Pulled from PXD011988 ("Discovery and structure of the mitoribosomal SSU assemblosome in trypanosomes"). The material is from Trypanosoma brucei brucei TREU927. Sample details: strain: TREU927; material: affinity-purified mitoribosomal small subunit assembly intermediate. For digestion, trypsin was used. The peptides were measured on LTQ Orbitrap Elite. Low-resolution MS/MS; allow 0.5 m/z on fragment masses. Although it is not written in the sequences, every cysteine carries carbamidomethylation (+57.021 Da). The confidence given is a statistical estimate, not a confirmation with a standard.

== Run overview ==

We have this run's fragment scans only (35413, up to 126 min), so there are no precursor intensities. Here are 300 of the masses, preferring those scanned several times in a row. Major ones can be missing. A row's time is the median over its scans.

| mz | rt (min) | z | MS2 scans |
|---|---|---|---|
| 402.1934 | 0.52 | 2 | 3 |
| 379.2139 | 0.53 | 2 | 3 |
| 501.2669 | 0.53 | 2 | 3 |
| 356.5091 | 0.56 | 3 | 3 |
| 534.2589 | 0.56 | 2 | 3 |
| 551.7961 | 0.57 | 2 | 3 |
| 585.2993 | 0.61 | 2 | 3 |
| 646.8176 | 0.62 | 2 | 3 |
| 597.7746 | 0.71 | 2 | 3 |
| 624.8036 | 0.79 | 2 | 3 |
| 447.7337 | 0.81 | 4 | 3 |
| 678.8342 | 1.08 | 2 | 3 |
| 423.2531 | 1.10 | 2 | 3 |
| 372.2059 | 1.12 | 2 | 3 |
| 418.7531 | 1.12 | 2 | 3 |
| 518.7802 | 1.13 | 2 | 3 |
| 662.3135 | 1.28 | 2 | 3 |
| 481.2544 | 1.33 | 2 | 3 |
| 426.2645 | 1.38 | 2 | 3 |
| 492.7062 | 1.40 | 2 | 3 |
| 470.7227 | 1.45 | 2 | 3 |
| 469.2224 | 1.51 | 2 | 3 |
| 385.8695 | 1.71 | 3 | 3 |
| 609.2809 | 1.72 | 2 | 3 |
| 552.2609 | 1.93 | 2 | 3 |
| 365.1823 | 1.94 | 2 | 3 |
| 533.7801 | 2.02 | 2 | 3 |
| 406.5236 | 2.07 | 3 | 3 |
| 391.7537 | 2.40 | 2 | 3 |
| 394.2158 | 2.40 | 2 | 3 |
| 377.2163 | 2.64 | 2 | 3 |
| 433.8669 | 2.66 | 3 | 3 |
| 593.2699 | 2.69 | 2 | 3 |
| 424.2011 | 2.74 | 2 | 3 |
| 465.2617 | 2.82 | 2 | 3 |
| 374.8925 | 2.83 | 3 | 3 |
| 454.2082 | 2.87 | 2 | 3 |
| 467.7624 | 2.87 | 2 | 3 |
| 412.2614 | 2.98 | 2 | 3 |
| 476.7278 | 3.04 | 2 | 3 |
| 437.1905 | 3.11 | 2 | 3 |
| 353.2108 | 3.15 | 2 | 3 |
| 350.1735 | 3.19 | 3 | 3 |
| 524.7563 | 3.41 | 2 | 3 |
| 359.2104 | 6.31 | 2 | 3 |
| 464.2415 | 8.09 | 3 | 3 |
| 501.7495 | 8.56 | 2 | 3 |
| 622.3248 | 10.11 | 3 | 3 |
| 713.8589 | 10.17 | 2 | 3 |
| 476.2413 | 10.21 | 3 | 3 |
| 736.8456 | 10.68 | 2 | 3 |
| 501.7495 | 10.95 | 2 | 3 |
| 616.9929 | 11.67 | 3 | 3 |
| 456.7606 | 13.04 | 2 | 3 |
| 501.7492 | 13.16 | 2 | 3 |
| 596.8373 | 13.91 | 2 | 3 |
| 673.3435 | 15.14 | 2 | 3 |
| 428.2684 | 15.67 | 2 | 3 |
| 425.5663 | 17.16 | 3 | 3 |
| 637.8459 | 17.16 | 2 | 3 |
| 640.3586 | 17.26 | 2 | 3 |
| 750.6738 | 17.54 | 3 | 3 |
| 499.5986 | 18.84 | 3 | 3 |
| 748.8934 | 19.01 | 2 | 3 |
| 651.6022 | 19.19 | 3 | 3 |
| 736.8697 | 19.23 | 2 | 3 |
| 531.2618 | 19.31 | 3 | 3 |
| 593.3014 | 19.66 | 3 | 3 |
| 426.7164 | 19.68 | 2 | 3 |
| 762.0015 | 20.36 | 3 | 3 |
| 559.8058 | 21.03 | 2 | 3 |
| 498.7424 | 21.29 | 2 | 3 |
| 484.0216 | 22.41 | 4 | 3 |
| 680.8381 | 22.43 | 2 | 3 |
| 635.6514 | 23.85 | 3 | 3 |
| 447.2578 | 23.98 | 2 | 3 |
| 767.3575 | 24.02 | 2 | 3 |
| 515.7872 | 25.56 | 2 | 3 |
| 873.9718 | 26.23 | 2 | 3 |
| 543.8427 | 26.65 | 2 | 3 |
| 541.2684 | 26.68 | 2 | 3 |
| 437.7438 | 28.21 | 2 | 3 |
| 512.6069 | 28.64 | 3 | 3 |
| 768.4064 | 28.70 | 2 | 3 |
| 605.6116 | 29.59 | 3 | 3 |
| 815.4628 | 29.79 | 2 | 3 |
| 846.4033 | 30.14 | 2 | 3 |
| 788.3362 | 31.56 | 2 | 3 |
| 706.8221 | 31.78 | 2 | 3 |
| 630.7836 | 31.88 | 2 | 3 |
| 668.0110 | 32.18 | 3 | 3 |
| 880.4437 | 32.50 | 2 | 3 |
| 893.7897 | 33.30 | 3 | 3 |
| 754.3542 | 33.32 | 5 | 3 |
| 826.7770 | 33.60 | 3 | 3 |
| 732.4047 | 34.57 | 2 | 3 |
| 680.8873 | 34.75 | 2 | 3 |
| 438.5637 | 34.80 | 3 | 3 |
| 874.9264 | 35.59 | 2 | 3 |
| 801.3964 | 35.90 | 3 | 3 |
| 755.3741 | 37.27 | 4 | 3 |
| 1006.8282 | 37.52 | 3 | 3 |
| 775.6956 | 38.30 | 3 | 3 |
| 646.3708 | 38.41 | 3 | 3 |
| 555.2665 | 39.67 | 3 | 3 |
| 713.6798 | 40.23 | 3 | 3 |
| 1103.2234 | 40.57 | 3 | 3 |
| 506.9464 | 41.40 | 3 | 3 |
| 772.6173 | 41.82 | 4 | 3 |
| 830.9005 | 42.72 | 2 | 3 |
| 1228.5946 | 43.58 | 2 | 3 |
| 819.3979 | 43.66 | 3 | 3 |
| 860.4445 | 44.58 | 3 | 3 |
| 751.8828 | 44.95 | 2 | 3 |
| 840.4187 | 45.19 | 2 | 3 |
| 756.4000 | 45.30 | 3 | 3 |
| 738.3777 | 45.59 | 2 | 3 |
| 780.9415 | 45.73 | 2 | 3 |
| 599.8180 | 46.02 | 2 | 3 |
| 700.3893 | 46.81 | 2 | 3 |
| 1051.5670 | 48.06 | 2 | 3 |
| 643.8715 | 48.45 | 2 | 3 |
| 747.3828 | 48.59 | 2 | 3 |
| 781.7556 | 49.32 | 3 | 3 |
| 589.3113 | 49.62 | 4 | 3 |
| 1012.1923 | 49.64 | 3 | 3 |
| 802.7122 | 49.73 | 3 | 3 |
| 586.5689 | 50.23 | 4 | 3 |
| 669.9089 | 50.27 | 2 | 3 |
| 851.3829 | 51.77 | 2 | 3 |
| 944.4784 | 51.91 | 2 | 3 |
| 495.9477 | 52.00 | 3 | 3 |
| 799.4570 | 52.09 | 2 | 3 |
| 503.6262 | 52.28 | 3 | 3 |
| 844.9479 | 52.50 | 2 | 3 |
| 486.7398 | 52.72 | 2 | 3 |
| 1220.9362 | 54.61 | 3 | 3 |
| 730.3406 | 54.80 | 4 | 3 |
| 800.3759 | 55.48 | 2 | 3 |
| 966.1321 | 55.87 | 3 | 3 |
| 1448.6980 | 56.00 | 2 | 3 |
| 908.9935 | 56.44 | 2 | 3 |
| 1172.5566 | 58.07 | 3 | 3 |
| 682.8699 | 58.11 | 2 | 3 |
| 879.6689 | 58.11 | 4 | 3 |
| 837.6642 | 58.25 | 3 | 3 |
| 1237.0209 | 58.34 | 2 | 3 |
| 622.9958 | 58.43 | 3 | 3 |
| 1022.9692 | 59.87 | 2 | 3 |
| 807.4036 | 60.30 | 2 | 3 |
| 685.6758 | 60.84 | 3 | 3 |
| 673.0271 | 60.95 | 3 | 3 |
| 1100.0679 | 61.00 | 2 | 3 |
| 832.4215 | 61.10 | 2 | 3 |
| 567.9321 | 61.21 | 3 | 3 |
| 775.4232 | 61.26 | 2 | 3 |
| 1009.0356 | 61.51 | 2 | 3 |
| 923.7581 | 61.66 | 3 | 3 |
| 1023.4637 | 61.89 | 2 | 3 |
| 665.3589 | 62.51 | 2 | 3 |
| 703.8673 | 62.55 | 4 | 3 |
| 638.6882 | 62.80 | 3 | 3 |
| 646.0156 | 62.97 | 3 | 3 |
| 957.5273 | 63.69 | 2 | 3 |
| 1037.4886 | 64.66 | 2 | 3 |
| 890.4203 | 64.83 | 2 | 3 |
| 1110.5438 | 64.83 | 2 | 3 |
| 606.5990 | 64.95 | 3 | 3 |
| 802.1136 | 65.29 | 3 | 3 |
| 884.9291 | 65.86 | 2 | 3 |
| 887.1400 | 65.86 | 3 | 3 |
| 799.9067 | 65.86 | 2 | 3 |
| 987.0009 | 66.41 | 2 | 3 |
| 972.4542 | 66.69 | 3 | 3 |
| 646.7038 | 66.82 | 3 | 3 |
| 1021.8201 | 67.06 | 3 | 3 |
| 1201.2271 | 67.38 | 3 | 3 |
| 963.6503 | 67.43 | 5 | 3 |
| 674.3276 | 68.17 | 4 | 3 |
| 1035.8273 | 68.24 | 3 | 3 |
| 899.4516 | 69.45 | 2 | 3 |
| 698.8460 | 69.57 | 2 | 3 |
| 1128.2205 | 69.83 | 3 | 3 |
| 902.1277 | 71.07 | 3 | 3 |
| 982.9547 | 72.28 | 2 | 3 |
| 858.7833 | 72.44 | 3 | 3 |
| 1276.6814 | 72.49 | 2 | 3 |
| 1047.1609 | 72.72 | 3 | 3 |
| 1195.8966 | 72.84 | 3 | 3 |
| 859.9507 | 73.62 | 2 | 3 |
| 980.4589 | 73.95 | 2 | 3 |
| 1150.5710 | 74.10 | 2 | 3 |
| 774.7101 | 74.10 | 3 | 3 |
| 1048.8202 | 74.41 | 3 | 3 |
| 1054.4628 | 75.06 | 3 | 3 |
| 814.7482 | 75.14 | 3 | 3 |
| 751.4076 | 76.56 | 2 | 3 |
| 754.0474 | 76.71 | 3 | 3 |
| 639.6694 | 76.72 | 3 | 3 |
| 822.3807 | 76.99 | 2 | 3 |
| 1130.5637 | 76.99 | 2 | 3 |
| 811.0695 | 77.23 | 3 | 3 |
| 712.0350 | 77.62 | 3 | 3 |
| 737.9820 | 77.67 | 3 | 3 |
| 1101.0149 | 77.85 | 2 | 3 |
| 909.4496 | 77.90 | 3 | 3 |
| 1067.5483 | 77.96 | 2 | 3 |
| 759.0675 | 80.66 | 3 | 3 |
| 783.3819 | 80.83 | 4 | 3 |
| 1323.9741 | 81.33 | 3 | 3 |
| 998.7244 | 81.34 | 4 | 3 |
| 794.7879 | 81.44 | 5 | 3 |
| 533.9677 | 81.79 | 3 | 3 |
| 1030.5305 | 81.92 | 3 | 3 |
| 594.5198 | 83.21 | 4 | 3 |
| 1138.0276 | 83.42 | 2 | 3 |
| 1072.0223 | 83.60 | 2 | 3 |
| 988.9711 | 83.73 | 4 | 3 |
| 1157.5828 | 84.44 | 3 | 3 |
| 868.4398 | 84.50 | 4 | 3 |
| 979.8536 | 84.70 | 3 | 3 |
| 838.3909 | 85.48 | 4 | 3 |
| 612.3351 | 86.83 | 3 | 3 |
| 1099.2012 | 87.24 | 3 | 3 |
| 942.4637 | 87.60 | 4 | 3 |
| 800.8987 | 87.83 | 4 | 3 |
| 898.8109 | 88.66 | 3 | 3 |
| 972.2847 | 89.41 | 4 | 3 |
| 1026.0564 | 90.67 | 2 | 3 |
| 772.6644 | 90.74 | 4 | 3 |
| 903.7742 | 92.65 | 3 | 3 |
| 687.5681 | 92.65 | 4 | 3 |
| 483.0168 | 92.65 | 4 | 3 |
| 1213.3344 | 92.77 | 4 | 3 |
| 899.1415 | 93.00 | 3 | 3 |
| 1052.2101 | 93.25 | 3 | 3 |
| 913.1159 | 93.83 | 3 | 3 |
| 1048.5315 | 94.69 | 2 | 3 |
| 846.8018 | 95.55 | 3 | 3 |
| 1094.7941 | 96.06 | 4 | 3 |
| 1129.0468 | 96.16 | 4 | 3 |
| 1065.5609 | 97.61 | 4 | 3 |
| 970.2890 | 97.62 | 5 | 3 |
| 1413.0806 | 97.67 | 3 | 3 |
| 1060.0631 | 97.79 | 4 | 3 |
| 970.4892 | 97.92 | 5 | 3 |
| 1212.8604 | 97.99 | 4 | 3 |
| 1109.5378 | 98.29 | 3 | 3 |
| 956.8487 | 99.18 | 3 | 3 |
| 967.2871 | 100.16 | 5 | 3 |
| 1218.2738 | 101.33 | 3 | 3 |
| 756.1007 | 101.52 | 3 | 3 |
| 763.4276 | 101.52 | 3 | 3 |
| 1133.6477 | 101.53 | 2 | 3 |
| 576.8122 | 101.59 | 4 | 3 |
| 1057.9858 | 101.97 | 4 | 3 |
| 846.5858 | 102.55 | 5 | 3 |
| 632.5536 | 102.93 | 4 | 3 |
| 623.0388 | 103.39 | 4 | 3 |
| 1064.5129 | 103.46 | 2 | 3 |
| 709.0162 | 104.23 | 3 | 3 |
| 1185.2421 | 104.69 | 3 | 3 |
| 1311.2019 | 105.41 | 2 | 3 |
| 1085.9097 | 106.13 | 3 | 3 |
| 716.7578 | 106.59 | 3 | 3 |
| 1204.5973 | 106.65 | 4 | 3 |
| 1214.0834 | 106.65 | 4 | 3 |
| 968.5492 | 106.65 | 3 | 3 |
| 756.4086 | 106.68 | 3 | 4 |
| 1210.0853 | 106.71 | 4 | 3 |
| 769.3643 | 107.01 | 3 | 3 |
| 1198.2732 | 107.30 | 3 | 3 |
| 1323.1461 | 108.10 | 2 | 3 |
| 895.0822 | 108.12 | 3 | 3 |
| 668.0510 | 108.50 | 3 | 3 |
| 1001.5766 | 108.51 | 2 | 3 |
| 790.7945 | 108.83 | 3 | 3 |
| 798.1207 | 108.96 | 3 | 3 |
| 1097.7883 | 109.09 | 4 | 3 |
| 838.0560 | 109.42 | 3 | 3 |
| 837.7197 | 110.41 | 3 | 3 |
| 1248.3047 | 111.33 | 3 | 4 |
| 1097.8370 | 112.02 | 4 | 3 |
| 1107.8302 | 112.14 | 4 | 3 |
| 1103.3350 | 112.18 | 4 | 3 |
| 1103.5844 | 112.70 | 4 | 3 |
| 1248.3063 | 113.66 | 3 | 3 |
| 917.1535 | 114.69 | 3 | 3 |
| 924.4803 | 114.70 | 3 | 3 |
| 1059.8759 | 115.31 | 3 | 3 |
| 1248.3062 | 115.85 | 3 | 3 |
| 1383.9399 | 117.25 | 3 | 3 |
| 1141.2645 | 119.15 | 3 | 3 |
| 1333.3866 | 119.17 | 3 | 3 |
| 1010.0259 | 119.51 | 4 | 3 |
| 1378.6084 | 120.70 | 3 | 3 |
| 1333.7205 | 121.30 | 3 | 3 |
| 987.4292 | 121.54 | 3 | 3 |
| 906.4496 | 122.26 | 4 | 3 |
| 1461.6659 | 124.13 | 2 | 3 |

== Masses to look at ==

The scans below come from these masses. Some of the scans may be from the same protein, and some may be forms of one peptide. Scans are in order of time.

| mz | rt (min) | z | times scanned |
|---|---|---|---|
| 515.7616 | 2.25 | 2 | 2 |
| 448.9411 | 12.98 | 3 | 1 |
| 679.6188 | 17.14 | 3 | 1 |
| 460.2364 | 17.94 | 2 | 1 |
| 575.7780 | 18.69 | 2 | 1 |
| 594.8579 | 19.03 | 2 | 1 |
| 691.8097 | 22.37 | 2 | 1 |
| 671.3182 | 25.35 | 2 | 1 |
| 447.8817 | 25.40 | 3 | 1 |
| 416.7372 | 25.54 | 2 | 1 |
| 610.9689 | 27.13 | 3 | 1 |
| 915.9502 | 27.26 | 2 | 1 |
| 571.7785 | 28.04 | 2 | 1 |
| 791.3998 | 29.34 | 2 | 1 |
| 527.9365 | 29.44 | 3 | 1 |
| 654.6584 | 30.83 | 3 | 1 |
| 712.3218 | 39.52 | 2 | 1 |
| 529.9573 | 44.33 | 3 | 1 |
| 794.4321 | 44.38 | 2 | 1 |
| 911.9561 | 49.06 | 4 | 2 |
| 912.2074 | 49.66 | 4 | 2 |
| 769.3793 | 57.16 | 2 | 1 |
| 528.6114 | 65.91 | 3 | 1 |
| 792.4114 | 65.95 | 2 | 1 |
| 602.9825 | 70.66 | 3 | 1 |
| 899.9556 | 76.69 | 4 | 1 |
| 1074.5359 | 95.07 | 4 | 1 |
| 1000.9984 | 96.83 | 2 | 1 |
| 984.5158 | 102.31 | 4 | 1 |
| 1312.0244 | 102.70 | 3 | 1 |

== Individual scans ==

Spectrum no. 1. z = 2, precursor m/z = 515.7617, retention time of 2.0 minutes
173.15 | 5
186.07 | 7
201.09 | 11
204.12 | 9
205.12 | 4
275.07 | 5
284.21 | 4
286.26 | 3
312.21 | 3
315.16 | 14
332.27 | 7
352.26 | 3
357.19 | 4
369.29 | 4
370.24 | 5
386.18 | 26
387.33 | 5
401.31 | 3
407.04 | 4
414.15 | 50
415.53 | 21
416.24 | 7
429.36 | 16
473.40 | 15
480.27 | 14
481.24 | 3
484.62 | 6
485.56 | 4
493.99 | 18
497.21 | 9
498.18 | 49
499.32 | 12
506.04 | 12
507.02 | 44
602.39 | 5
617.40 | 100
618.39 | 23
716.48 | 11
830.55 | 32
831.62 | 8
Possible peptides:
- AENVTSPGGAK (near certain)
From: Mitochondrial RNA binding protein (Tb11.02.5770, Q384M8)
Identified fragments: 332.27 y4, 429.36 y5, 617.40 y7, 716.48 y8, 830.55 y9, 480.27 y10++, 201.09 b2, 315.16 b3, 414.15 b4, 602.39 b6, 497.21 b5-H2O, 173.15 a2, 386.18 a4, 507.02 precursor-H2O++, 618.39 y7 13C, 831.62 y9 13C

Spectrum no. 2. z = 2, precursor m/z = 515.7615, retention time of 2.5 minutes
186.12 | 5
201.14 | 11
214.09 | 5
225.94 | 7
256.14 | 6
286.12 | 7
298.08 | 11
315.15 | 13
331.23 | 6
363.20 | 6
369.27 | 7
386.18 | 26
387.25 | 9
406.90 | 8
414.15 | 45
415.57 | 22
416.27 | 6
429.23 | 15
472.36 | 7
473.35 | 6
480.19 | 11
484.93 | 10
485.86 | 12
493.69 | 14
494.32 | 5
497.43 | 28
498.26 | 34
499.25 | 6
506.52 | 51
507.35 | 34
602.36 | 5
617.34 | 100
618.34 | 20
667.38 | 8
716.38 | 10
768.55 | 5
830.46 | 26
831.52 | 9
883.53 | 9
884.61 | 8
The same precursor as scan 1. Recurring here: scan 1's b3, b4, b6, y5, y7, y8, y9 and y10++.
Possible peptides:
- AENVTSPGGAK (near certain)
From: Mitochondrial RNA binding protein (Tb11.02.5770, Q384M8)
Identified fragments: 429.23 y5, 617.34 y7, 716.38 y8, 830.46 y9, 480.19 y10++, 201.14 b2, 315.15 b3, 414.15 b4, 602.36 b6, 406.90 y9-H2O++, 298.08 b3-NH3, 386.18 a4, 498.26 b5-NH3 or y6-H2O, 506.52 precursor-H2O++, 618.34 y7 13C, 831.52 y9 13C

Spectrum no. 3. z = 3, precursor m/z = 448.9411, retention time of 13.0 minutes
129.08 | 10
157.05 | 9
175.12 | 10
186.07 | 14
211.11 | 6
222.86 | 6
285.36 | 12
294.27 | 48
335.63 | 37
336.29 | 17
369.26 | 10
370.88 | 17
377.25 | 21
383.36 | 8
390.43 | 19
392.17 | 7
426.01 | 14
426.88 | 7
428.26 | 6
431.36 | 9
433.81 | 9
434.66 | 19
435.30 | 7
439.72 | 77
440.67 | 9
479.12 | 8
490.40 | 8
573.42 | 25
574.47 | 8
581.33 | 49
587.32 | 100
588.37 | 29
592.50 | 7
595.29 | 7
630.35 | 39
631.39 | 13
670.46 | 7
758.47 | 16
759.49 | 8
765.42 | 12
Possible peptides:
- RIVGFGKPLTTR (near certain)
From: Pentacotripeptide-repeat region of PRORP domain-containing protein (Tb08.4A8.560, Q57UW6)
Identified fragments: 175.12 y1, 377.25 y3, 490.40 y4, 587.32 y5, 294.27 y5++, 369.26 b3, 573.42 b5, 630.35 b6, 758.47 b7, 428.26 b8++, 157.05 y1-H2O, 370.88 b7-H2O++, 129.08 a1, 574.47 b5 13C, 588.37 y5 13C, 631.39 b6 13C, 759.49 b7 13C

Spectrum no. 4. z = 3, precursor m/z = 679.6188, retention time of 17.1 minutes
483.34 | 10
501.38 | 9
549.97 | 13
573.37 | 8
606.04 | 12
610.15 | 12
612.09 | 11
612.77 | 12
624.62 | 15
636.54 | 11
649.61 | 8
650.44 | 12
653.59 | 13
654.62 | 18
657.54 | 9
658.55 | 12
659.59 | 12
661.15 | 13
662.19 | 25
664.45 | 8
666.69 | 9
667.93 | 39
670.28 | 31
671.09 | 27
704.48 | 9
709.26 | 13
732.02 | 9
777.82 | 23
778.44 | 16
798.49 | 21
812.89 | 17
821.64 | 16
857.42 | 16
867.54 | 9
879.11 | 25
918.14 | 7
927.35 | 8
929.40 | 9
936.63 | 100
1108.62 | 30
Possible peptides:
- GRNDNQQGGQHQSFSDDF (very likely)
From: Mitochondrial RNA binding protein (Tb11.02.5770, Q384M8)
Identified fragments: 483.34 y4, 612.77 y11++, 927.35 b9, 704.48 b13++, 777.82 b14++, 821.64 b15++, 879.11 b16++, 936.63 b17++, 667.93 y12-H2O++

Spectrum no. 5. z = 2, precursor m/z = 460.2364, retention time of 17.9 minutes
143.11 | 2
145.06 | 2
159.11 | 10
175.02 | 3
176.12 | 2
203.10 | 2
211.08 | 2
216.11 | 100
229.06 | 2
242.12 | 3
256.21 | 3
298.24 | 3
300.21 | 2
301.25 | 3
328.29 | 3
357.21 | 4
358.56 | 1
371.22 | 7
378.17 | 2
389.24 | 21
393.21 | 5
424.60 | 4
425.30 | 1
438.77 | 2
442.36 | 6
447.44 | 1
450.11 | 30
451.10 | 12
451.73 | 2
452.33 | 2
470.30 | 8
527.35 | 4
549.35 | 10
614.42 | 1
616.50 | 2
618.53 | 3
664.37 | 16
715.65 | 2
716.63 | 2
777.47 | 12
Possible peptides:
- AALDVGSMR (near certain)
From: Pentacotripeptide-repeat region of PRORP domain-containing protein (Tb08.4A8.560, Q57UW6)
Identified fragments: 175.02 y1, 393.21 y3, 450.11 y4, 549.35 y5, 664.37 y6, 777.47 y7, 389.24 y7++, 256.21 b3, 371.22 b4, 470.30 b5, 527.35 b6, 442.36 a5, 451.10 y4 13C

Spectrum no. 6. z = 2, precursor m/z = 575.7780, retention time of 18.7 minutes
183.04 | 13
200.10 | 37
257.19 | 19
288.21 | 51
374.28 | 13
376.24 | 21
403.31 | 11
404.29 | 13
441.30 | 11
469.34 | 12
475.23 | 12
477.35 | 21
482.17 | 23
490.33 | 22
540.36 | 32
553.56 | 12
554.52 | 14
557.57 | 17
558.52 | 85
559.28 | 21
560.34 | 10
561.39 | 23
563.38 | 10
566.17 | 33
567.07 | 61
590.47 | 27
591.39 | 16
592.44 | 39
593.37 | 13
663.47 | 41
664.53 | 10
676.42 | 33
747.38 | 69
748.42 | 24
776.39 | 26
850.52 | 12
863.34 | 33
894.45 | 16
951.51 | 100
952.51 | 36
Possible peptides:
- AQGFADASDIR (near certain)
From: Pentacotripeptide-repeat region of PRORP domain-containing protein (Tb08.4A8.560, Q57UW6)
Identified fragments: 288.21 y2, 403.31 y3, 490.33 y4, 561.39 y5, 676.42 y6, 747.38 y7, 374.28 y7++, 894.45 y8, 951.51 y9, 540.36 y10++, 200.10 b2, 257.19 b3, 404.29 b4, 475.23 b5, 748.42 b8, 863.34 b9, 183.04 b2-NH3, 376.24 a4, 567.07 precursor-H2O++, 952.51 y9 13C

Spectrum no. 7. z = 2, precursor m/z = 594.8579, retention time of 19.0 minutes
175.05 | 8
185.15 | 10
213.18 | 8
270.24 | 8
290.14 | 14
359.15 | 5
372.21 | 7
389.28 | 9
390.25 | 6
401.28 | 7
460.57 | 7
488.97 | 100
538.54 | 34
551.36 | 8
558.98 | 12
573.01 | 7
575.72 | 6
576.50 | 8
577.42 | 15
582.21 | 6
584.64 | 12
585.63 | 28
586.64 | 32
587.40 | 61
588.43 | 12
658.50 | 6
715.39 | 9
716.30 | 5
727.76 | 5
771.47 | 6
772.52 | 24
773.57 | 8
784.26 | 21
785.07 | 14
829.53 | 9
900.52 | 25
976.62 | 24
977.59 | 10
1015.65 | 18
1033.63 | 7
Relative to scan 3, the neutral mass is about 156.10 Da lighter. Recurring here: scan 3's y1 and y5. Shifted by that mass: that scan's b3 to 213.18 (b2 here).
Possible peptides:
- IVGFGKPLTTR (near certain)
From: Pentacotripeptide-repeat region of PRORP domain-containing protein (Tb08.4A8.560, Q57UW6)
Identified fragments: 175.05 y1, 587.40 y5, 715.39 y6, 772.52 y7, 460.57 y8++, 976.62 y9, 488.97 y9++, 538.54 y10++, 213.18 b2, 270.24 b3, 359.15 y3-H2O, 185.15 a2, 389.28 a4, 588.43 y5 13C, 716.30 y6 13C, 773.57 y7 13C, 977.59 y9 13C

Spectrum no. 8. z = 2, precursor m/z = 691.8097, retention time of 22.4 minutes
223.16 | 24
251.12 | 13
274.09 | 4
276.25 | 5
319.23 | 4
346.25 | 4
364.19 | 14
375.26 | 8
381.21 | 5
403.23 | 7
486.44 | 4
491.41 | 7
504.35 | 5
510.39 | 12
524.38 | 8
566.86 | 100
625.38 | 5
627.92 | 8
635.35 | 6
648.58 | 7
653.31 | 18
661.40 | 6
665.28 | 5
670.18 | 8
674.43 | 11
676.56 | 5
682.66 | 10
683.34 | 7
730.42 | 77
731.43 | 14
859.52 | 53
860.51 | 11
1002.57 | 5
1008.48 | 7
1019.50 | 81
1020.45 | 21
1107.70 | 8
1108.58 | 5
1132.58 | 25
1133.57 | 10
Possible peptides:
- SYLCEPEEVEK (near certain)
From: Pentacotripeptide-repeat region of PRORP domain-containing protein (Tb08.4A8.560, Q57UW6)
Identified fragments: 276.25 y2, 375.26 y3, 504.35 y4, 730.42 y6, 859.52 y7, 1019.50 y8, 510.39 y8++, 1132.58 y9, 566.86 y9++, 648.58 y10++, 251.12 b2, 364.19 b3, 524.38 b4, 653.31 b5, 1008.48 b8, 1107.70 b9, 486.44 y4-H2O, 1002.57 y8-NH3, 346.25 b3-H2O, 635.35 b5-H2O, 223.16 a2, 625.38 a5, 682.66 precursor-H2O++, 731.43 y6 13C, 860.51 y7 13C, 1020.45 y8 13C, 1108.58 b9 13C, 1133.57 y9 13C

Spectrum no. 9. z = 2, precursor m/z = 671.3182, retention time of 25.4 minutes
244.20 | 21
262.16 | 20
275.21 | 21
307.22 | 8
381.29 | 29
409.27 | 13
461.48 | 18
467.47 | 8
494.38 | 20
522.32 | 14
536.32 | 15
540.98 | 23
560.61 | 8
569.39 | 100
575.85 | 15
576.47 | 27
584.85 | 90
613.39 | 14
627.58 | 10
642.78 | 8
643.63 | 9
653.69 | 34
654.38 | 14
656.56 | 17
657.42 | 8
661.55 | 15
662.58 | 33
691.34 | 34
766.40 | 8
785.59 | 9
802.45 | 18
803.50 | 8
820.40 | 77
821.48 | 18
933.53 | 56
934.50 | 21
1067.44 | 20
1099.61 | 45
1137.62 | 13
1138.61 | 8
Possible peptides:
- GFGFIEDDADKK (near certain)
From: Mitochondrial RNA binding protein (Tb11.02.5770, Q384M8)
Identified fragments: 275.21 y2, 576.47 y5, 691.34 y6, 820.40 y7, 933.53 y8, 467.47 y8++, 540.98 y9++, 1137.62 y10, 569.39 y10++, 642.78 y11++, 262.16 b3, 409.27 b4, 522.32 b5, 766.40 b7, 1067.44 b10, 244.20 b3-H2O, 381.29 a4, 494.38 a5, 662.58 precursor-H2O++, 821.48 y7 13C, 934.50 y8 13C, 1138.61 y10 13C

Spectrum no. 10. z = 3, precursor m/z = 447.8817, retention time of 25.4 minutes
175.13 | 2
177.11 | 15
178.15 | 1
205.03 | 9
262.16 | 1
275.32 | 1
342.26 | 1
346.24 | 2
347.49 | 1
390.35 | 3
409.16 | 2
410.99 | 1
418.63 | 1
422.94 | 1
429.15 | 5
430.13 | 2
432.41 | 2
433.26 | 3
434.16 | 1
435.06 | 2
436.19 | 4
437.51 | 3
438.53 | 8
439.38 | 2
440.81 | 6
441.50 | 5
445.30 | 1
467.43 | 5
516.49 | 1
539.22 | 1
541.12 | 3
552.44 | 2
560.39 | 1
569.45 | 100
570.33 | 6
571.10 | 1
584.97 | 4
Possible peptides:
- GFGFIEDDADKK (near certain)
From: Mitochondrial RNA binding protein (Tb11.02.5770, Q384M8)
Identified fragments: 390.35 y3, 467.43 y8++, 569.45 y10++, 205.03 b2, 177.11 a2

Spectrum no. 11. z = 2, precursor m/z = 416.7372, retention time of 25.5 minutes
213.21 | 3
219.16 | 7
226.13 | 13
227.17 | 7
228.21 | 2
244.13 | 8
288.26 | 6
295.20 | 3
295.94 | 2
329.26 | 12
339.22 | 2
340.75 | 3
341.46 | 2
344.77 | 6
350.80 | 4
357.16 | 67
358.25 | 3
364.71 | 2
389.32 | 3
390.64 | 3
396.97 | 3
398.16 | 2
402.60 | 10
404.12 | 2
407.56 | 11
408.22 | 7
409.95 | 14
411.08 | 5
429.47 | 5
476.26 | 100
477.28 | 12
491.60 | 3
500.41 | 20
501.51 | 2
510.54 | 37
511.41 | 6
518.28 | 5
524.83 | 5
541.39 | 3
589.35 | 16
Possible peptides:
- GSVIPFGR (likely)
From: Pentacotripeptide-repeat region of PRORP domain-containing protein (Tb08.4A8.560, Q57UW6), if the peptide is right
Identified fragments: 476.26 y4, 589.35 y5, 244.13 b3, 357.16 b4, 226.13 b3-H2O, 339.22 b4-H2O, 329.26 a4, 407.56 precursor-H2O++, 358.25 b4 13C, 477.28 y4 13C

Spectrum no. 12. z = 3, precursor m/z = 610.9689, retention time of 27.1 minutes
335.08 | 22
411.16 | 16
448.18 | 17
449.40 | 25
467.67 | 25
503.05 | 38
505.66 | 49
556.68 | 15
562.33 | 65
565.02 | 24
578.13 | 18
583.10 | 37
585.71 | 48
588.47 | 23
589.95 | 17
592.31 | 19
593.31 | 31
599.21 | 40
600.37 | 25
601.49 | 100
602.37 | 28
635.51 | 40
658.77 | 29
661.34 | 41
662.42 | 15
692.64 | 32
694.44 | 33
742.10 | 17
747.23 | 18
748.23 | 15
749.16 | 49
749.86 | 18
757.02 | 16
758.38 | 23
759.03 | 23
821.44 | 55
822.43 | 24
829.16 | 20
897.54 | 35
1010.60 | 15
Possible peptides:
- IRPNADTEICVNLCR (near certain)
From: Pentacotripeptide-repeat region of PRORP domain-containing protein (Tb08.4A8.560, Q57UW6)
Identified fragments: 335.08 y2, 448.18 y3, 562.33 y4, 661.34 y5, 821.44 y6, 411.16 y6++, 467.67 y7++, 583.10 y9++, 897.54 b8, 449.40 b8++, 1010.60 b9, 505.66 b9++, 585.71 b10++, 635.51 b11++, 692.64 b12++, 749.16 b13++, 829.16 b14++, 662.42 y5 13C, 822.43 y6 13C

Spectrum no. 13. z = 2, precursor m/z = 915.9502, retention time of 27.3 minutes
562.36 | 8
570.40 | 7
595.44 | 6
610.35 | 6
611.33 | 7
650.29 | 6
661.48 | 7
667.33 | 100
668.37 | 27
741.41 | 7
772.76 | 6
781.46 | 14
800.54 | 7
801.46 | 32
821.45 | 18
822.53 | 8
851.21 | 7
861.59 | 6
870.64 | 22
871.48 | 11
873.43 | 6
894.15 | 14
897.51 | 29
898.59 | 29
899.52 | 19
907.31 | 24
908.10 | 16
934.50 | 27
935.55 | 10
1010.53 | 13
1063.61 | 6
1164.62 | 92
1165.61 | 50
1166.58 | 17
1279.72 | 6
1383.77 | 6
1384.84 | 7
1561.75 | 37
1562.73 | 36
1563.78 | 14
The same neutral mass as scan 12, at another charge and at about the same time. Shared peaks include scan 12's b8, b9, y4, y5 and y6.
Possible peptides:
- IRPNADTEICVNLCR (near certain)
From: Pentacotripeptide-repeat region of PRORP domain-containing protein (Tb08.4A8.560, Q57UW6)
Identified fragments: 562.36 y4, 661.48 y5, 821.45 y6, 934.50 y7, 1063.61 y8, 1164.62 y9, 1279.72 y10, 1561.75 y13, 781.46 y13++, 667.33 b6, 897.51 b8, 1010.53 b9, 1383.77 b12, 650.29 b6-NH3, 907.31 precursor-H2O++, 668.37 b6 13C, 822.53 y6 13C, 935.55 y7 13C, 1165.61 y9 13C, 1562.73 y13 13C

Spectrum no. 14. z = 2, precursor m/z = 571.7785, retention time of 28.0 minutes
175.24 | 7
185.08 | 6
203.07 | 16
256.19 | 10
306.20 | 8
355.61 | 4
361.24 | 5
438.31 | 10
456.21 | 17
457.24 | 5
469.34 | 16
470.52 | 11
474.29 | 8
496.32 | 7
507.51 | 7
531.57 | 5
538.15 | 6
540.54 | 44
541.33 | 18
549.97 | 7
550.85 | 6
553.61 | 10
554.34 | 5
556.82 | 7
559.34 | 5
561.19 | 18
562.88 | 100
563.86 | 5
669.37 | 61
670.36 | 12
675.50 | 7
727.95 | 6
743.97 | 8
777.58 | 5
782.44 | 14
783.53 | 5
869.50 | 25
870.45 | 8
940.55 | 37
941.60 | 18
Possible peptides:
- TTASIEAYMR (near certain)
From: Pentacotripeptide-repeat region of PRORP domain-containing protein (Tb08.4A8.560, Q57UW6)
Identified fragments: 306.20 y2, 469.34 y3, 540.54 y4, 669.37 y5, 782.44 y6, 869.50 y7, 940.55 y8, 203.07 b2, 361.24 b4, 474.29 b5, 185.08 b2-H2O, 256.19 b3-H2O, 456.21 b5-H2O, 562.88 precursor-H2O++, 457.24 b5-H2O 13C, 670.36 y5 13C, 783.53 y6 13C, 870.45 y7 13C, 941.60 y8 13C

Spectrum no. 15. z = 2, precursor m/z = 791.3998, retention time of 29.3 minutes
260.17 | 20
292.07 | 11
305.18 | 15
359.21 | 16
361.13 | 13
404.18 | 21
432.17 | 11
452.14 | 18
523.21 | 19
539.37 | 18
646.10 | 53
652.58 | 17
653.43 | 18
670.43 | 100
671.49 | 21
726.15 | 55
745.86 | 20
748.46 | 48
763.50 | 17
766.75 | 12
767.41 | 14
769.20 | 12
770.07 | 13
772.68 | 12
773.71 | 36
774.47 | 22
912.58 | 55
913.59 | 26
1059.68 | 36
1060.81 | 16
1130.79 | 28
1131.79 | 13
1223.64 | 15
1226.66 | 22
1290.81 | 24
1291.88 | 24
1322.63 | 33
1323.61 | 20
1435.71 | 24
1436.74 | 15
Possible peptides:
- MCCAFNKPTLVLK (near certain)
From: Pentacotripeptide-repeat region of PRORP domain-containing protein (Tb08.4A8.560, Q57UW6)
Identified fragments: 260.17 y2, 359.21 y3, 670.43 y6, 912.58 y8, 1059.68 y9, 1130.79 y10, 1290.81 y11, 646.10 y11++, 726.15 y12++, 292.07 b2, 452.14 b3, 523.21 b4, 1223.64 b10, 1322.63 b11, 1435.71 b12, 653.43 y6-NH3, 671.49 y6 13C, 913.59 y8 13C, 1060.81 y9 13C, 1131.79 y10 13C, 1291.88 y11 13C, 1323.61 b11 13C, 1436.74 b12 13C

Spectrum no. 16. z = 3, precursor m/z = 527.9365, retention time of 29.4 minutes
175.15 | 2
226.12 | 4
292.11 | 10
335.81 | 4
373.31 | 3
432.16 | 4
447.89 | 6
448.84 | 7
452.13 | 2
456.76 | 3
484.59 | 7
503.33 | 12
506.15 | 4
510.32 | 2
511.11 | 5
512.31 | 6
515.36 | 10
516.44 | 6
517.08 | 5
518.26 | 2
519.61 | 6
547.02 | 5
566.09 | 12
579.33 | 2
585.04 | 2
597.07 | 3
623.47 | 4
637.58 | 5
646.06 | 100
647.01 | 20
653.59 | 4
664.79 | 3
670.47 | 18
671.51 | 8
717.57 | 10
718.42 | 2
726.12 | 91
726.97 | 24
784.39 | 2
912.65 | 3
Same neutral mass as scan 15, in a different charge state and at about the same time. The peaks in common include that scan's b2, b3, y6, y8, y11++ and y12++.
Possible peptides:
- MCCAFNKPTLVLK (near certain)
From: Pentacotripeptide-repeat region of PRORP domain-containing protein (Tb08.4A8.560, Q57UW6)
Identified fragments: 670.47 y6, 912.65 y8, 566.09 y10++, 646.06 y11++, 726.12 y12++, 292.11 b2, 452.13 b3, 784.39 b6, 671.51 y6 13C

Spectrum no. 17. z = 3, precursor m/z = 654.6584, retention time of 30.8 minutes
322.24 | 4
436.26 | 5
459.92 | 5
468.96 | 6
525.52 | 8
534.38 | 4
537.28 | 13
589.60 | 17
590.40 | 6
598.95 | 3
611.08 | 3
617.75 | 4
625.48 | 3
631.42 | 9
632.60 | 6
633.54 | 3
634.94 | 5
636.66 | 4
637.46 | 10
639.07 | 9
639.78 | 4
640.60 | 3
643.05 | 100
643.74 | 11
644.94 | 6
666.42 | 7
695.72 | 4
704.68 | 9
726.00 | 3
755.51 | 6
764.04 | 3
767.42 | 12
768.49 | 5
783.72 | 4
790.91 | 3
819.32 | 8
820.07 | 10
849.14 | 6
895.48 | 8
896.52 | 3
Possible peptides:
- QHFVHFSALQTETGGFR (near certain)
From: Mitochondrial RNA binding protein (Tb11.02.5770, Q384M8)
Identified fragments: 322.24 y2, 436.26 y4, 537.28 y5, 666.42 y6, 767.42 y7, 895.48 y8, 726.00 y13++, 849.14 y15++, 534.38 b9++, 764.04 b13++, 631.42 b5-H2O, 525.52 b9-H2O++, 589.60 b10-H2O++, 704.68 b12-H2O++, 768.49 y7 13C, 896.52 y8 13C

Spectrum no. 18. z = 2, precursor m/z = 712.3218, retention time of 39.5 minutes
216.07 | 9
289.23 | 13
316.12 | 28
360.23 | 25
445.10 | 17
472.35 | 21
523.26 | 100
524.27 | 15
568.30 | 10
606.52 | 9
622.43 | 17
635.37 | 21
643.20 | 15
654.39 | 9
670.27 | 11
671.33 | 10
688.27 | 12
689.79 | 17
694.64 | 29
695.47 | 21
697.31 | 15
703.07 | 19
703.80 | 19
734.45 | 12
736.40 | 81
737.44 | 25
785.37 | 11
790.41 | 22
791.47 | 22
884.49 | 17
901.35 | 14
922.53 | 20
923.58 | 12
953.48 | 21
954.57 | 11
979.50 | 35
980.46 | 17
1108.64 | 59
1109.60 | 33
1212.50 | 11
Possible peptides:
- WEEGWNVYANR (near certain)
From: Pentacotripeptide-repeat region of PRORP domain-containing protein (Tb08.4A8.560, Q57UW6)
Identified fragments: 289.23 y2, 360.23 y3, 523.26 y4, 622.43 y5, 736.40 y6, 922.53 y7, 979.50 y8, 1108.64 y9, 316.12 b2, 445.10 b3, 688.27 b5, 901.35 b7, 670.27 b5-H2O, 785.37 b6-NH3, 524.27 y4 13C, 737.44 y6 13C, 923.58 y7 13C, 980.46 y8 13C, 1109.60 y9 13C

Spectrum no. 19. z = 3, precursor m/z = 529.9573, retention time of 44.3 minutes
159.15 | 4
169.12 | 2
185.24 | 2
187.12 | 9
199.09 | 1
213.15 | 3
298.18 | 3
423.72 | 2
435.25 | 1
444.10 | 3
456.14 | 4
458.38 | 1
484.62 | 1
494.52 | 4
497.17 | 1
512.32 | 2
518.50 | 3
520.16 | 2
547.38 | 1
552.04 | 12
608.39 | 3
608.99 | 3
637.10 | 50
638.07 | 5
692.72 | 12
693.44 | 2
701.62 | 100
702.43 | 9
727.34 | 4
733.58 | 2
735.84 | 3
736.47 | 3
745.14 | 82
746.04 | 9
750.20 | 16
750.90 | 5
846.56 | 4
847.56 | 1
Possible peptides:
- VSEGIDTLEEVIKR (near certain)
From: Pentacotripeptide-repeat region of PRORP domain-containing protein (Tb08.4A8.560, Q57UW6)
Identified fragments: 444.10 y7++, 494.52 y8++, 552.04 y9++, 608.39 y10++, 637.10 y11++, 701.62 y12++, 745.14 y13++, 187.12 b2, 169.12 b2-H2O, 298.18 b3-H2O, 159.15 a2, 692.72 y12-H2O++ or y12-NH3++

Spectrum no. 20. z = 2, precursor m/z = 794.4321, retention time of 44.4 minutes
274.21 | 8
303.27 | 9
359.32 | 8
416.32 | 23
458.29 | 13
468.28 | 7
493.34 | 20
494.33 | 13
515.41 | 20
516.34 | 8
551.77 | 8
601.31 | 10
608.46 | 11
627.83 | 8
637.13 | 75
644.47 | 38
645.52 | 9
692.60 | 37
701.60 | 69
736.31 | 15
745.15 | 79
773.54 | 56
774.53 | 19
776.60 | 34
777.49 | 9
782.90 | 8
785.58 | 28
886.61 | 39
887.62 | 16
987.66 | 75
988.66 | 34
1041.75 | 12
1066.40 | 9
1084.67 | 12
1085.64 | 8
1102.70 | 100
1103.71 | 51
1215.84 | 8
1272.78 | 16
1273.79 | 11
The same neutral mass as scan 19, at another charge and at about the same time. Shared peaks include scan 19's y9++, y10++, y11++, y12++ and y13++.
Possible peptides:
- VSEGIDTLEEVIKR (near certain)
From: Pentacotripeptide-repeat region of PRORP domain-containing protein (Tb08.4A8.560, Q57UW6)
Identified fragments: 303.27 y2, 416.32 y3, 515.41 y4, 644.47 y5, 773.54 y6, 886.61 y7, 987.66 y8, 1102.70 y9, 551.77 y9++, 1215.84 y10, 608.46 y10++, 1272.78 y11, 637.13 y11++, 701.60 y12++, 745.15 y13++, 601.31 b6, 1084.67 y9-H2O, 692.60 y12-H2O++, 468.28 b5-H2O, 458.29 a5, 785.58 precursor-H2O++, 516.34 y4 13C, 645.52 y5 13C, 774.53 y6 13C, 887.62 y7 13C, 988.66 y8 13C, 1103.71 y9 13C, 1273.79 y11 13C

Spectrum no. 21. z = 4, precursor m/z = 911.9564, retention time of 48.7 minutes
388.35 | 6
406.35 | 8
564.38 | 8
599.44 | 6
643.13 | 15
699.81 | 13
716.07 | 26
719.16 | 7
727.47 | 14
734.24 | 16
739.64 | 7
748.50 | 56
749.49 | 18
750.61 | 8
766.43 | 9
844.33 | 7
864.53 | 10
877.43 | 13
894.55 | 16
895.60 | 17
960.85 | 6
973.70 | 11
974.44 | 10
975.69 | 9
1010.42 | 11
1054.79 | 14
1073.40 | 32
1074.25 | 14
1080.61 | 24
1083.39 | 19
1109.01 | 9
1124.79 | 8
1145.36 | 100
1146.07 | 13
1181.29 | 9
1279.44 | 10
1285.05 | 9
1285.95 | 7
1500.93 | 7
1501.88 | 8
Possible peptides:
- VIGESLQGDSEKGEAPQYDEDIPVIQVPPHELR (very likely)
From: Pentacotripeptide-repeat region of PRORP domain-containing protein (Tb08.4A8.560, Q57UW6)
Identified fragments: 748.50 y6, 975.69 y8, 1285.05 y11, 643.13 y11++, 699.81 y12++, 960.85 y16++, 1073.40 y18++, 1109.01 y19++, 739.64 y19+++, 844.33 y22+++, 973.70 y26+++, 1145.36 y31+++, 599.44 b6, 727.47 b7, 1500.93 b15, 1124.79 b21++, 1181.29 b22++, 1279.44 b24++, 766.43 b8-H2O, 749.49 y6 13C, 1285.95 y11 13C

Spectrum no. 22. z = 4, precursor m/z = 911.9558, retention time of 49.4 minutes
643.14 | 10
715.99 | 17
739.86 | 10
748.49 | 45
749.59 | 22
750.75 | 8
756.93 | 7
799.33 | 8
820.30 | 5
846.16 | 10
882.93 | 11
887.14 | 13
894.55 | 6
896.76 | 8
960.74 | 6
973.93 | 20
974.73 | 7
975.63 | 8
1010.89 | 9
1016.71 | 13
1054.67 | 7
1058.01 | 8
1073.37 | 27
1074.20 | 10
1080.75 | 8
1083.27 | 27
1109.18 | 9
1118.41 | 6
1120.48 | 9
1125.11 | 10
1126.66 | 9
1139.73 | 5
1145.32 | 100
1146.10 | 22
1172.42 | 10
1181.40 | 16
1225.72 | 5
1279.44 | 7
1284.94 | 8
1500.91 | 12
The same precursor as scan 21. The peaks in common include scan 21's y6, y8, y11, y11++, y16++, y18++, y26+++ and y31+++.
Possible peptides:
- VIGESLQGDSEKGEAPQYDEDIPVIQVPPHELR (very likely)
From: Pentacotripeptide-repeat region of PRORP domain-containing protein (Tb08.4A8.560, Q57UW6)
Identified fragments: 748.49 y6, 975.63 y8, 1284.94 y11, 643.14 y11++, 756.93 y13++, 960.74 y16++, 1073.37 y18++, 973.93 y26+++, 1083.27 y29+++, 1145.32 y31+++, 1500.91 b15, 799.33 b16++, 1181.40 b22++, 1279.44 b24++, 1225.72 b12-H2O, 1058.01 b20-H2O++, 749.59 y6 13C

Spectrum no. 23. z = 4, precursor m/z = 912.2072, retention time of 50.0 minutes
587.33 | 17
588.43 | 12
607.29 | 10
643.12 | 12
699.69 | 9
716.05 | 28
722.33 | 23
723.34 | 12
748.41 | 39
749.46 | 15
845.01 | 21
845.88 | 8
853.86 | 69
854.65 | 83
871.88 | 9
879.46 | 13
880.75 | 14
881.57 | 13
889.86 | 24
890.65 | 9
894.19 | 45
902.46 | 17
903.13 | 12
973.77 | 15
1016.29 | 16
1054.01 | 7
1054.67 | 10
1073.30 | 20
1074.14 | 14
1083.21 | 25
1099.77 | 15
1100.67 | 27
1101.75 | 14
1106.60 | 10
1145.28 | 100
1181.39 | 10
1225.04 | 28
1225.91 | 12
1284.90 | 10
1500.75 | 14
Possible peptides:
- VIGESLQGDSEKGEAPQYDEDIPVIQVPPHELR selected as M+1 (very likely)
From: Pentacotripeptide-repeat region of PRORP domain-containing protein (Tb08.4A8.560, Q57UW6)
Identified fragments: 748.41 y6, 1284.90 y11, 643.12 y11++, 699.69 y12++, 1073.30 y18++, 973.77 y26+++, 1054.01 y28+++, 1083.21 y29+++, 1145.28 y31+++, 1500.75 b15, 1181.39 b22++, 1099.77 y19-H2O++, 854.65 b17-H2O++, 749.46 y6 13C

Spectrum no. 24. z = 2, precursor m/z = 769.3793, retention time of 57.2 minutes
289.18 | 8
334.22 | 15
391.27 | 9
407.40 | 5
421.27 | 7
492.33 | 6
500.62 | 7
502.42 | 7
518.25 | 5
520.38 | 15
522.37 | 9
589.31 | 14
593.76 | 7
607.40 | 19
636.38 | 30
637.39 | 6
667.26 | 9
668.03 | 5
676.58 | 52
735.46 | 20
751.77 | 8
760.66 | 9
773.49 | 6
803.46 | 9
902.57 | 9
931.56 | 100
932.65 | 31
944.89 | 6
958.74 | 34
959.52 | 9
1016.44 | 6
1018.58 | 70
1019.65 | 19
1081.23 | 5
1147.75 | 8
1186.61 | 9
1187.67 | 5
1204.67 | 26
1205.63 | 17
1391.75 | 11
Possible peptides:
- DAFGESPVVNDFIK (near certain)
From: Pentacotripeptide-repeat region of PRORP domain-containing protein (Tb08.4A8.560, Q57UW6)
Identified fragments: 407.40 y3, 522.37 y4, 636.38 y5, 735.46 y6, 931.56 y8, 1018.58 y9, 1147.75 y10, 1204.67 y11, 676.58 y12++, 334.22 b3, 391.27 b4, 520.38 b5, 607.40 b6, 803.46 b8, 902.57 b9, 1016.44 b10, 1391.75 b13, 1186.61 y11-H2O, 502.42 b5-H2O, 589.31 b6-H2O, 492.33 a5, 760.66 precursor-H2O++, 637.39 y5 13C, 932.65 y8 13C, 1019.65 y9 13C, 1205.63 y11 13C

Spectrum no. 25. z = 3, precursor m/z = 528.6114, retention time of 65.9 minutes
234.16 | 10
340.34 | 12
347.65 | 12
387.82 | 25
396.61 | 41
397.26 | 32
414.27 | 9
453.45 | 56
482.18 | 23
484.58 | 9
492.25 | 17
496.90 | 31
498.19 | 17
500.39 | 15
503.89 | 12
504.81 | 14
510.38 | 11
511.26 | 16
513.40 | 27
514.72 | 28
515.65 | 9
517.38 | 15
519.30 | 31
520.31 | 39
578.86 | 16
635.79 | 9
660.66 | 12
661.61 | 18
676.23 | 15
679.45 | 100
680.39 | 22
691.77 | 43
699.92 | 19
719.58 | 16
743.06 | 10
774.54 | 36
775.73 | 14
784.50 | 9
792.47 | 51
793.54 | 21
Possible peptides:
- AMILYSILGEQMSK (very likely)
From: Pentacotripeptide-repeat region of PRORP domain-containing protein (Tb08.4A8.560, Q57UW6)
Identified fragments: 234.16 y2, 496.90 y9++, 691.77 y12++, 482.18 b9++, 676.23 b12++, 719.58 b13++, 340.34 y6++ or b6++, 387.82 b7-H2O++ or y7-H2O++, 396.61 y7++ or b7++, 453.45 y8++ or b8++, 679.45 y6 or b6, 792.47 y7 or b7

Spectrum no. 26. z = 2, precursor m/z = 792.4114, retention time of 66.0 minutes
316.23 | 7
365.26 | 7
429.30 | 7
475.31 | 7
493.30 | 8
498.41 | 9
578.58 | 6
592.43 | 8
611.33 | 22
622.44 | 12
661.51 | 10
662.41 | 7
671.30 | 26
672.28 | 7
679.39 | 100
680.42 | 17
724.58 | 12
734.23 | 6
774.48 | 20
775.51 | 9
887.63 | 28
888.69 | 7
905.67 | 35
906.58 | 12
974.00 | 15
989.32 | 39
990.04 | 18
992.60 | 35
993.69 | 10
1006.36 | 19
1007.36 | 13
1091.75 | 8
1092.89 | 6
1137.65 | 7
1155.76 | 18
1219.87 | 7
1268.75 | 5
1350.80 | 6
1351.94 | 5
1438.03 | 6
Possible peptides:
- AMILYSILGEQMSK (near certain)
From: Pentacotripeptide-repeat region of PRORP domain-containing protein (Tb08.4A8.560, Q57UW6)
Identified fragments: 365.26 y3, 493.30 y4, 622.44 y5, 679.39 y6, 992.60 y9, 1155.76 y10, 578.58 y10++, 1268.75 y11, 316.23 b3, 429.30 b4, 592.43 b5, 1091.75 b10, 1219.87 b11, 1350.80 b12, 475.31 y4-H2O, 1137.65 y10-H2O, 661.51 b6-H2O or y6-H2O, 774.48 y7-H2O or b7-H2O, 887.63 b8-H2O or y8-H2O, 905.67 y8 or b8, 680.42 y6 13C, 993.69 y9 13C, 1092.89 b10 13C, 1351.94 b12 13C

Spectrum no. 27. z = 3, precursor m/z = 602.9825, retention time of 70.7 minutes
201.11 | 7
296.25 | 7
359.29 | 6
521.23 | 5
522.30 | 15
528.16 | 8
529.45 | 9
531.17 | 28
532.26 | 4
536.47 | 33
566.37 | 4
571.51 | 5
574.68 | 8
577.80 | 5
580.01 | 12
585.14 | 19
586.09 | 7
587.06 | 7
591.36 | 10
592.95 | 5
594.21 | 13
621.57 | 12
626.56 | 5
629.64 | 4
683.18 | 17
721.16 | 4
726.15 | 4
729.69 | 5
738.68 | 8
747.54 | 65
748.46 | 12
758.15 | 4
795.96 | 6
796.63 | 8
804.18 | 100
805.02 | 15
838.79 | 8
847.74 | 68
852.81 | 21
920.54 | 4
Possible peptides:
- LSIECFHWLVYAIR (near certain)
From: Pentacotripeptide-repeat region of PRORP domain-containing protein (Tb08.4A8.560, Q57UW6)
Identified fragments: 359.29 y3, 522.30 y4, 621.57 y5, 920.54 y7, 529.45 y8++, 683.18 y10++, 747.54 y11++, 804.18 y12++, 536.47 y12+++, 847.74 y13++, 201.11 b2, 296.25 b3-H2O, 585.14 b5-H2O or b9-H2O++

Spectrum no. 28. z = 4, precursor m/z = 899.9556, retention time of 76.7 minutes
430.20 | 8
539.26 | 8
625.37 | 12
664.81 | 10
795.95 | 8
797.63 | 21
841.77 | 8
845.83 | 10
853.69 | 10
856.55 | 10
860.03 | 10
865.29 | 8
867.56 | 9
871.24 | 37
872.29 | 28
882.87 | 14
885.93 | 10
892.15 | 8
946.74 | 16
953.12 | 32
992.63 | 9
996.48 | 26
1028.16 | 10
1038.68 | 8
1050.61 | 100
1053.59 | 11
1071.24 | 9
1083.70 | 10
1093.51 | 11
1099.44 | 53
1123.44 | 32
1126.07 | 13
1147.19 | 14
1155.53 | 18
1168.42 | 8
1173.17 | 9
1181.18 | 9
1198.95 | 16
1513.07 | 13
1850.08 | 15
Possible peptides: no confident match

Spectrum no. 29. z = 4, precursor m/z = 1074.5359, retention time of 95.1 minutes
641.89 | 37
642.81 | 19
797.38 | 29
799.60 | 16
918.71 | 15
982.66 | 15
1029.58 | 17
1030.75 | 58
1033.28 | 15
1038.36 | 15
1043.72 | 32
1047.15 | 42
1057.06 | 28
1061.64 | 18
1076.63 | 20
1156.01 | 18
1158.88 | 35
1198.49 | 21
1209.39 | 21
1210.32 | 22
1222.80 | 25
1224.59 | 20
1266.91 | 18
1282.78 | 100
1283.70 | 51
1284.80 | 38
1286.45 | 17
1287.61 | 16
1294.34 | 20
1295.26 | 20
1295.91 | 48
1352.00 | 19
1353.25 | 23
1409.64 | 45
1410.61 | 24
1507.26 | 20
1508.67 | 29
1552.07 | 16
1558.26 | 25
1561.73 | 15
Possible peptides: unknown

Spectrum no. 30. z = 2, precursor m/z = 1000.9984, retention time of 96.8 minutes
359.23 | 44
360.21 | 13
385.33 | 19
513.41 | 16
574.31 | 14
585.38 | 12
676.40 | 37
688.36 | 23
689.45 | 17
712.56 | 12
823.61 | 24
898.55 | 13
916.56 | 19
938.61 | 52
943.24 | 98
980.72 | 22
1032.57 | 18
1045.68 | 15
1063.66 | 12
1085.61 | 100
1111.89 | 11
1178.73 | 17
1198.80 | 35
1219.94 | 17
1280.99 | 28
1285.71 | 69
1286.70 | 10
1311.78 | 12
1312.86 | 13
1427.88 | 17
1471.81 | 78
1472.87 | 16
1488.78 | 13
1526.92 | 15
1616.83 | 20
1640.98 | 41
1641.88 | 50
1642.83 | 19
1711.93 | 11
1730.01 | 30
Possible peptides:
- MGLEVWSLFDFYQLPR (near certain)
From: Pentacotripeptide-repeat region of PRORP domain-containing protein (Tb08.4A8.560, Q57UW6)
Identified fragments: 385.33 y3, 513.41 y4, 676.40 y5, 823.61 y6, 938.61 y7, 1085.61 y8, 1198.80 y9, 1285.71 y10, 1471.81 y11, 916.56 b8, 1063.66 b9, 1178.73 b10, 1488.78 b12, 1616.83 b13, 1730.01 b14, 898.55 b8-H2O, 1045.68 b9-H2O, 1711.93 b14-H2O, 688.36 a6, 1286.70 y10 13C, 1472.87 y11 13C

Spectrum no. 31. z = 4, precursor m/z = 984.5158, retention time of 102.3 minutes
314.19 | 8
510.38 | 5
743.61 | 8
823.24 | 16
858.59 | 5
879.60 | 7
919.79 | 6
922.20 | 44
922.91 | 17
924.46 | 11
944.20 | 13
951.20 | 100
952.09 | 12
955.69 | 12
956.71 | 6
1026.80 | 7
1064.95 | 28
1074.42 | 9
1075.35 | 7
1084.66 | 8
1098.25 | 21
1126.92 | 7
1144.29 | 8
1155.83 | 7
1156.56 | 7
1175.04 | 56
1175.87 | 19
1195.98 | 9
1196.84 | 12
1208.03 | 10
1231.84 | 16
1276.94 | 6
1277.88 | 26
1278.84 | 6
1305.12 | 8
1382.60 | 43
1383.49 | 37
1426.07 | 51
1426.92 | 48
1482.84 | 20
Possible peptides:
- LEAVGSSVDLISPIYDQ[+0.9840]FLELCAHLGAVASGFSALKR (toss-up)
- LEAVGSSVDLISPIYDQFLELCAHLGAVASGFSALKR selected as M+1 (toss-up)
From: Pentacotripeptide-repeat region of PRORP domain-containing protein (Tb08.4A8.560, Q57UW6)
Identified fragments for the first candidate: 1276.94 y13, 823.24 y16++, 879.60 y17++, 944.20 y18++, 1074.42 y20++, 1195.98 y22++, 1277.88 y23++, 1382.60 y25++, 922.20 y25+++, 1426.07 y26++, 951.20 y26+++, 1482.84 y27++, 1026.80 y28+++, 1098.25 y30+++, 1126.92 y31+++, 1175.04 y33+++, 1208.03 y34+++, 1231.84 y35+++, 314.19 b3, 858.59 b9, 1084.66 b11, 1064.95 y29+++ or y20-H2O++

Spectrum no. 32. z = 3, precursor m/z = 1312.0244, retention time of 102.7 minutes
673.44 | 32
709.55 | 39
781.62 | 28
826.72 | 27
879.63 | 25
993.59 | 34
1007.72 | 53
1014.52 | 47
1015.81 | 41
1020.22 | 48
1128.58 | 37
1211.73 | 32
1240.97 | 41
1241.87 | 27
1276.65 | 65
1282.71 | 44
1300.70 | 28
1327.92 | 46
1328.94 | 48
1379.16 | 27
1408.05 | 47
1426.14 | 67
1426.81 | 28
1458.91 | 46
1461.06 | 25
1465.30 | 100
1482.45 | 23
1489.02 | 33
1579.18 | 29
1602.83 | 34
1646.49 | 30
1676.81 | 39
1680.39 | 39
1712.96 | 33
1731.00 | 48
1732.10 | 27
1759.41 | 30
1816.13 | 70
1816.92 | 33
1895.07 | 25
Possible peptides:
- RLEAVGSSVDLISPIYDQFLELCAHLGAVASGFSALK (very likely)
From: Pentacotripeptide-repeat region of PRORP domain-containing protein (Tb08.4A8.560, Q57UW6)
Identified fragments: 709.55 y7, 879.63 y9, 1007.72 y11, 1328.94 y14, 1489.02 y15, 1731.00 y17, 1461.06 y27++, 1240.97 b12, 1327.92 b13, 1816.13 b17, 1408.05 b25++, 1241.87 b12 13C, 1732.10 y17 13C

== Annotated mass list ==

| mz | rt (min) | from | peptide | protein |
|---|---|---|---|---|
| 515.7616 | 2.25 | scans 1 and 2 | AENVTSPGGAK | Mitochondrial RNA binding protein (Q384M8) |
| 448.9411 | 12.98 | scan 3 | RIVGFGKPLTTR | Tb08.4A8.560 |
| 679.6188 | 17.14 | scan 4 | GRNDNQQGGQHQSFSDDF | Mitochondrial RNA binding protein (Q384M8) |
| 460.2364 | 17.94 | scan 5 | AALDVGSMR | Tb08.4A8.560 |
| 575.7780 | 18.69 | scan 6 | AQGFADASDIR | Tb08.4A8.560 |
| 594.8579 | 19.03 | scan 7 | IVGFGKPLTTR | Tb08.4A8.560 |
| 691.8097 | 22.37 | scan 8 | SYLCEPEEVEK | Tb08.4A8.560 |
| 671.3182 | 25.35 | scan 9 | GFGFIEDDADKK | Mitochondrial RNA binding protein (Q384M8) |
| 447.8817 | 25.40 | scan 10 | GFGFIEDDADKK | Mitochondrial RNA binding protein (Q384M8) |
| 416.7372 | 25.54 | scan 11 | GSVIPFGR (uncertain) | Tb08.4A8.560, if the peptide is right |
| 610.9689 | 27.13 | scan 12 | IRPNADTEICVNLCR | Tb08.4A8.560 |
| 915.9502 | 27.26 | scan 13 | IRPNADTEICVNLCR | Tb08.4A8.560 |
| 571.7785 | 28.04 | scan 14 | TTASIEAYMR | Tb08.4A8.560 |
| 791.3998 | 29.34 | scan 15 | MCCAFNKPTLVLK | Tb08.4A8.560 |
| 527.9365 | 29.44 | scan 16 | MCCAFNKPTLVLK | Tb08.4A8.560 |
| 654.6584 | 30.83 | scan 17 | QHFVHFSALQTETGGFR | Mitochondrial RNA binding protein (Q384M8) |
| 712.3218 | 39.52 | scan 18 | WEEGWNVYANR | Tb08.4A8.560 |
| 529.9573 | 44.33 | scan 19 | VSEGIDTLEEVIKR | Tb08.4A8.560 |
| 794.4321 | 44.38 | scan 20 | VSEGIDTLEEVIKR | Tb08.4A8.560 |
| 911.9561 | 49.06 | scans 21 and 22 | VIGESLQGDSEKGEAPQYDEDIPVIQVPPHELR | Tb08.4A8.560 |
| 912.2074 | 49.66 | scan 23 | VIGESLQGDSEKGEAPQYDEDIPVIQVPPHELR selected as M+1 | Tb08.4A8.560 |
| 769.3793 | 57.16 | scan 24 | DAFGESPVVNDFIK | Tb08.4A8.560 |
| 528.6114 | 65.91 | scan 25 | AMILYSILGEQMSK | Tb08.4A8.560 |
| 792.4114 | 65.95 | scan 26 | AMILYSILGEQMSK | Tb08.4A8.560 |
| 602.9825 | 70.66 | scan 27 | LSIECFHWLVYAIR | Tb08.4A8.560 |
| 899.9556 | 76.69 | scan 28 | unassigned | - |
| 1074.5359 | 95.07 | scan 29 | unassigned | - |
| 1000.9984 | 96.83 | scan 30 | MGLEVWSLFDFYQLPR | Tb08.4A8.560 |
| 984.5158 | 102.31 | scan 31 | LEAVGSSVDLISPIYDQ[+0.9840]FLELCAHLGAVASGFSALKR (uncertain) | Tb08.4A8.560 |
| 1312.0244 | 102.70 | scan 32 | RLEAVGSSVDLISPIYDQFLELCAHLGAVASGFSALK | Tb08.4A8.560 |

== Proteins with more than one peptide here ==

- Scans 1, 2, 4, 9, 10 and 17: 4 peptides of Mitochondrial RNA binding protein (Tb11.02.5770, Q384M8). These scans cover residues 30-58, 79-89 and 124-141 of its 141 residues.
- Scans 3, 5, 6, 7, 8, 12, 13, 14, 15, 16, 18, 19, 20, 21, 22, 23, 24, 25, 26, 27, 30, 31 and 32: 17 peptides of Pentacotripeptide-repeat region of PRORP domain-containing protein (Tb08.4A8.560, Q57UW6). These scans cover residues 227-237, 269-282, 294-307, 320-394, 485-533, 567-628 and 656-664 of its 679 residues. Scan 11 may belong here too.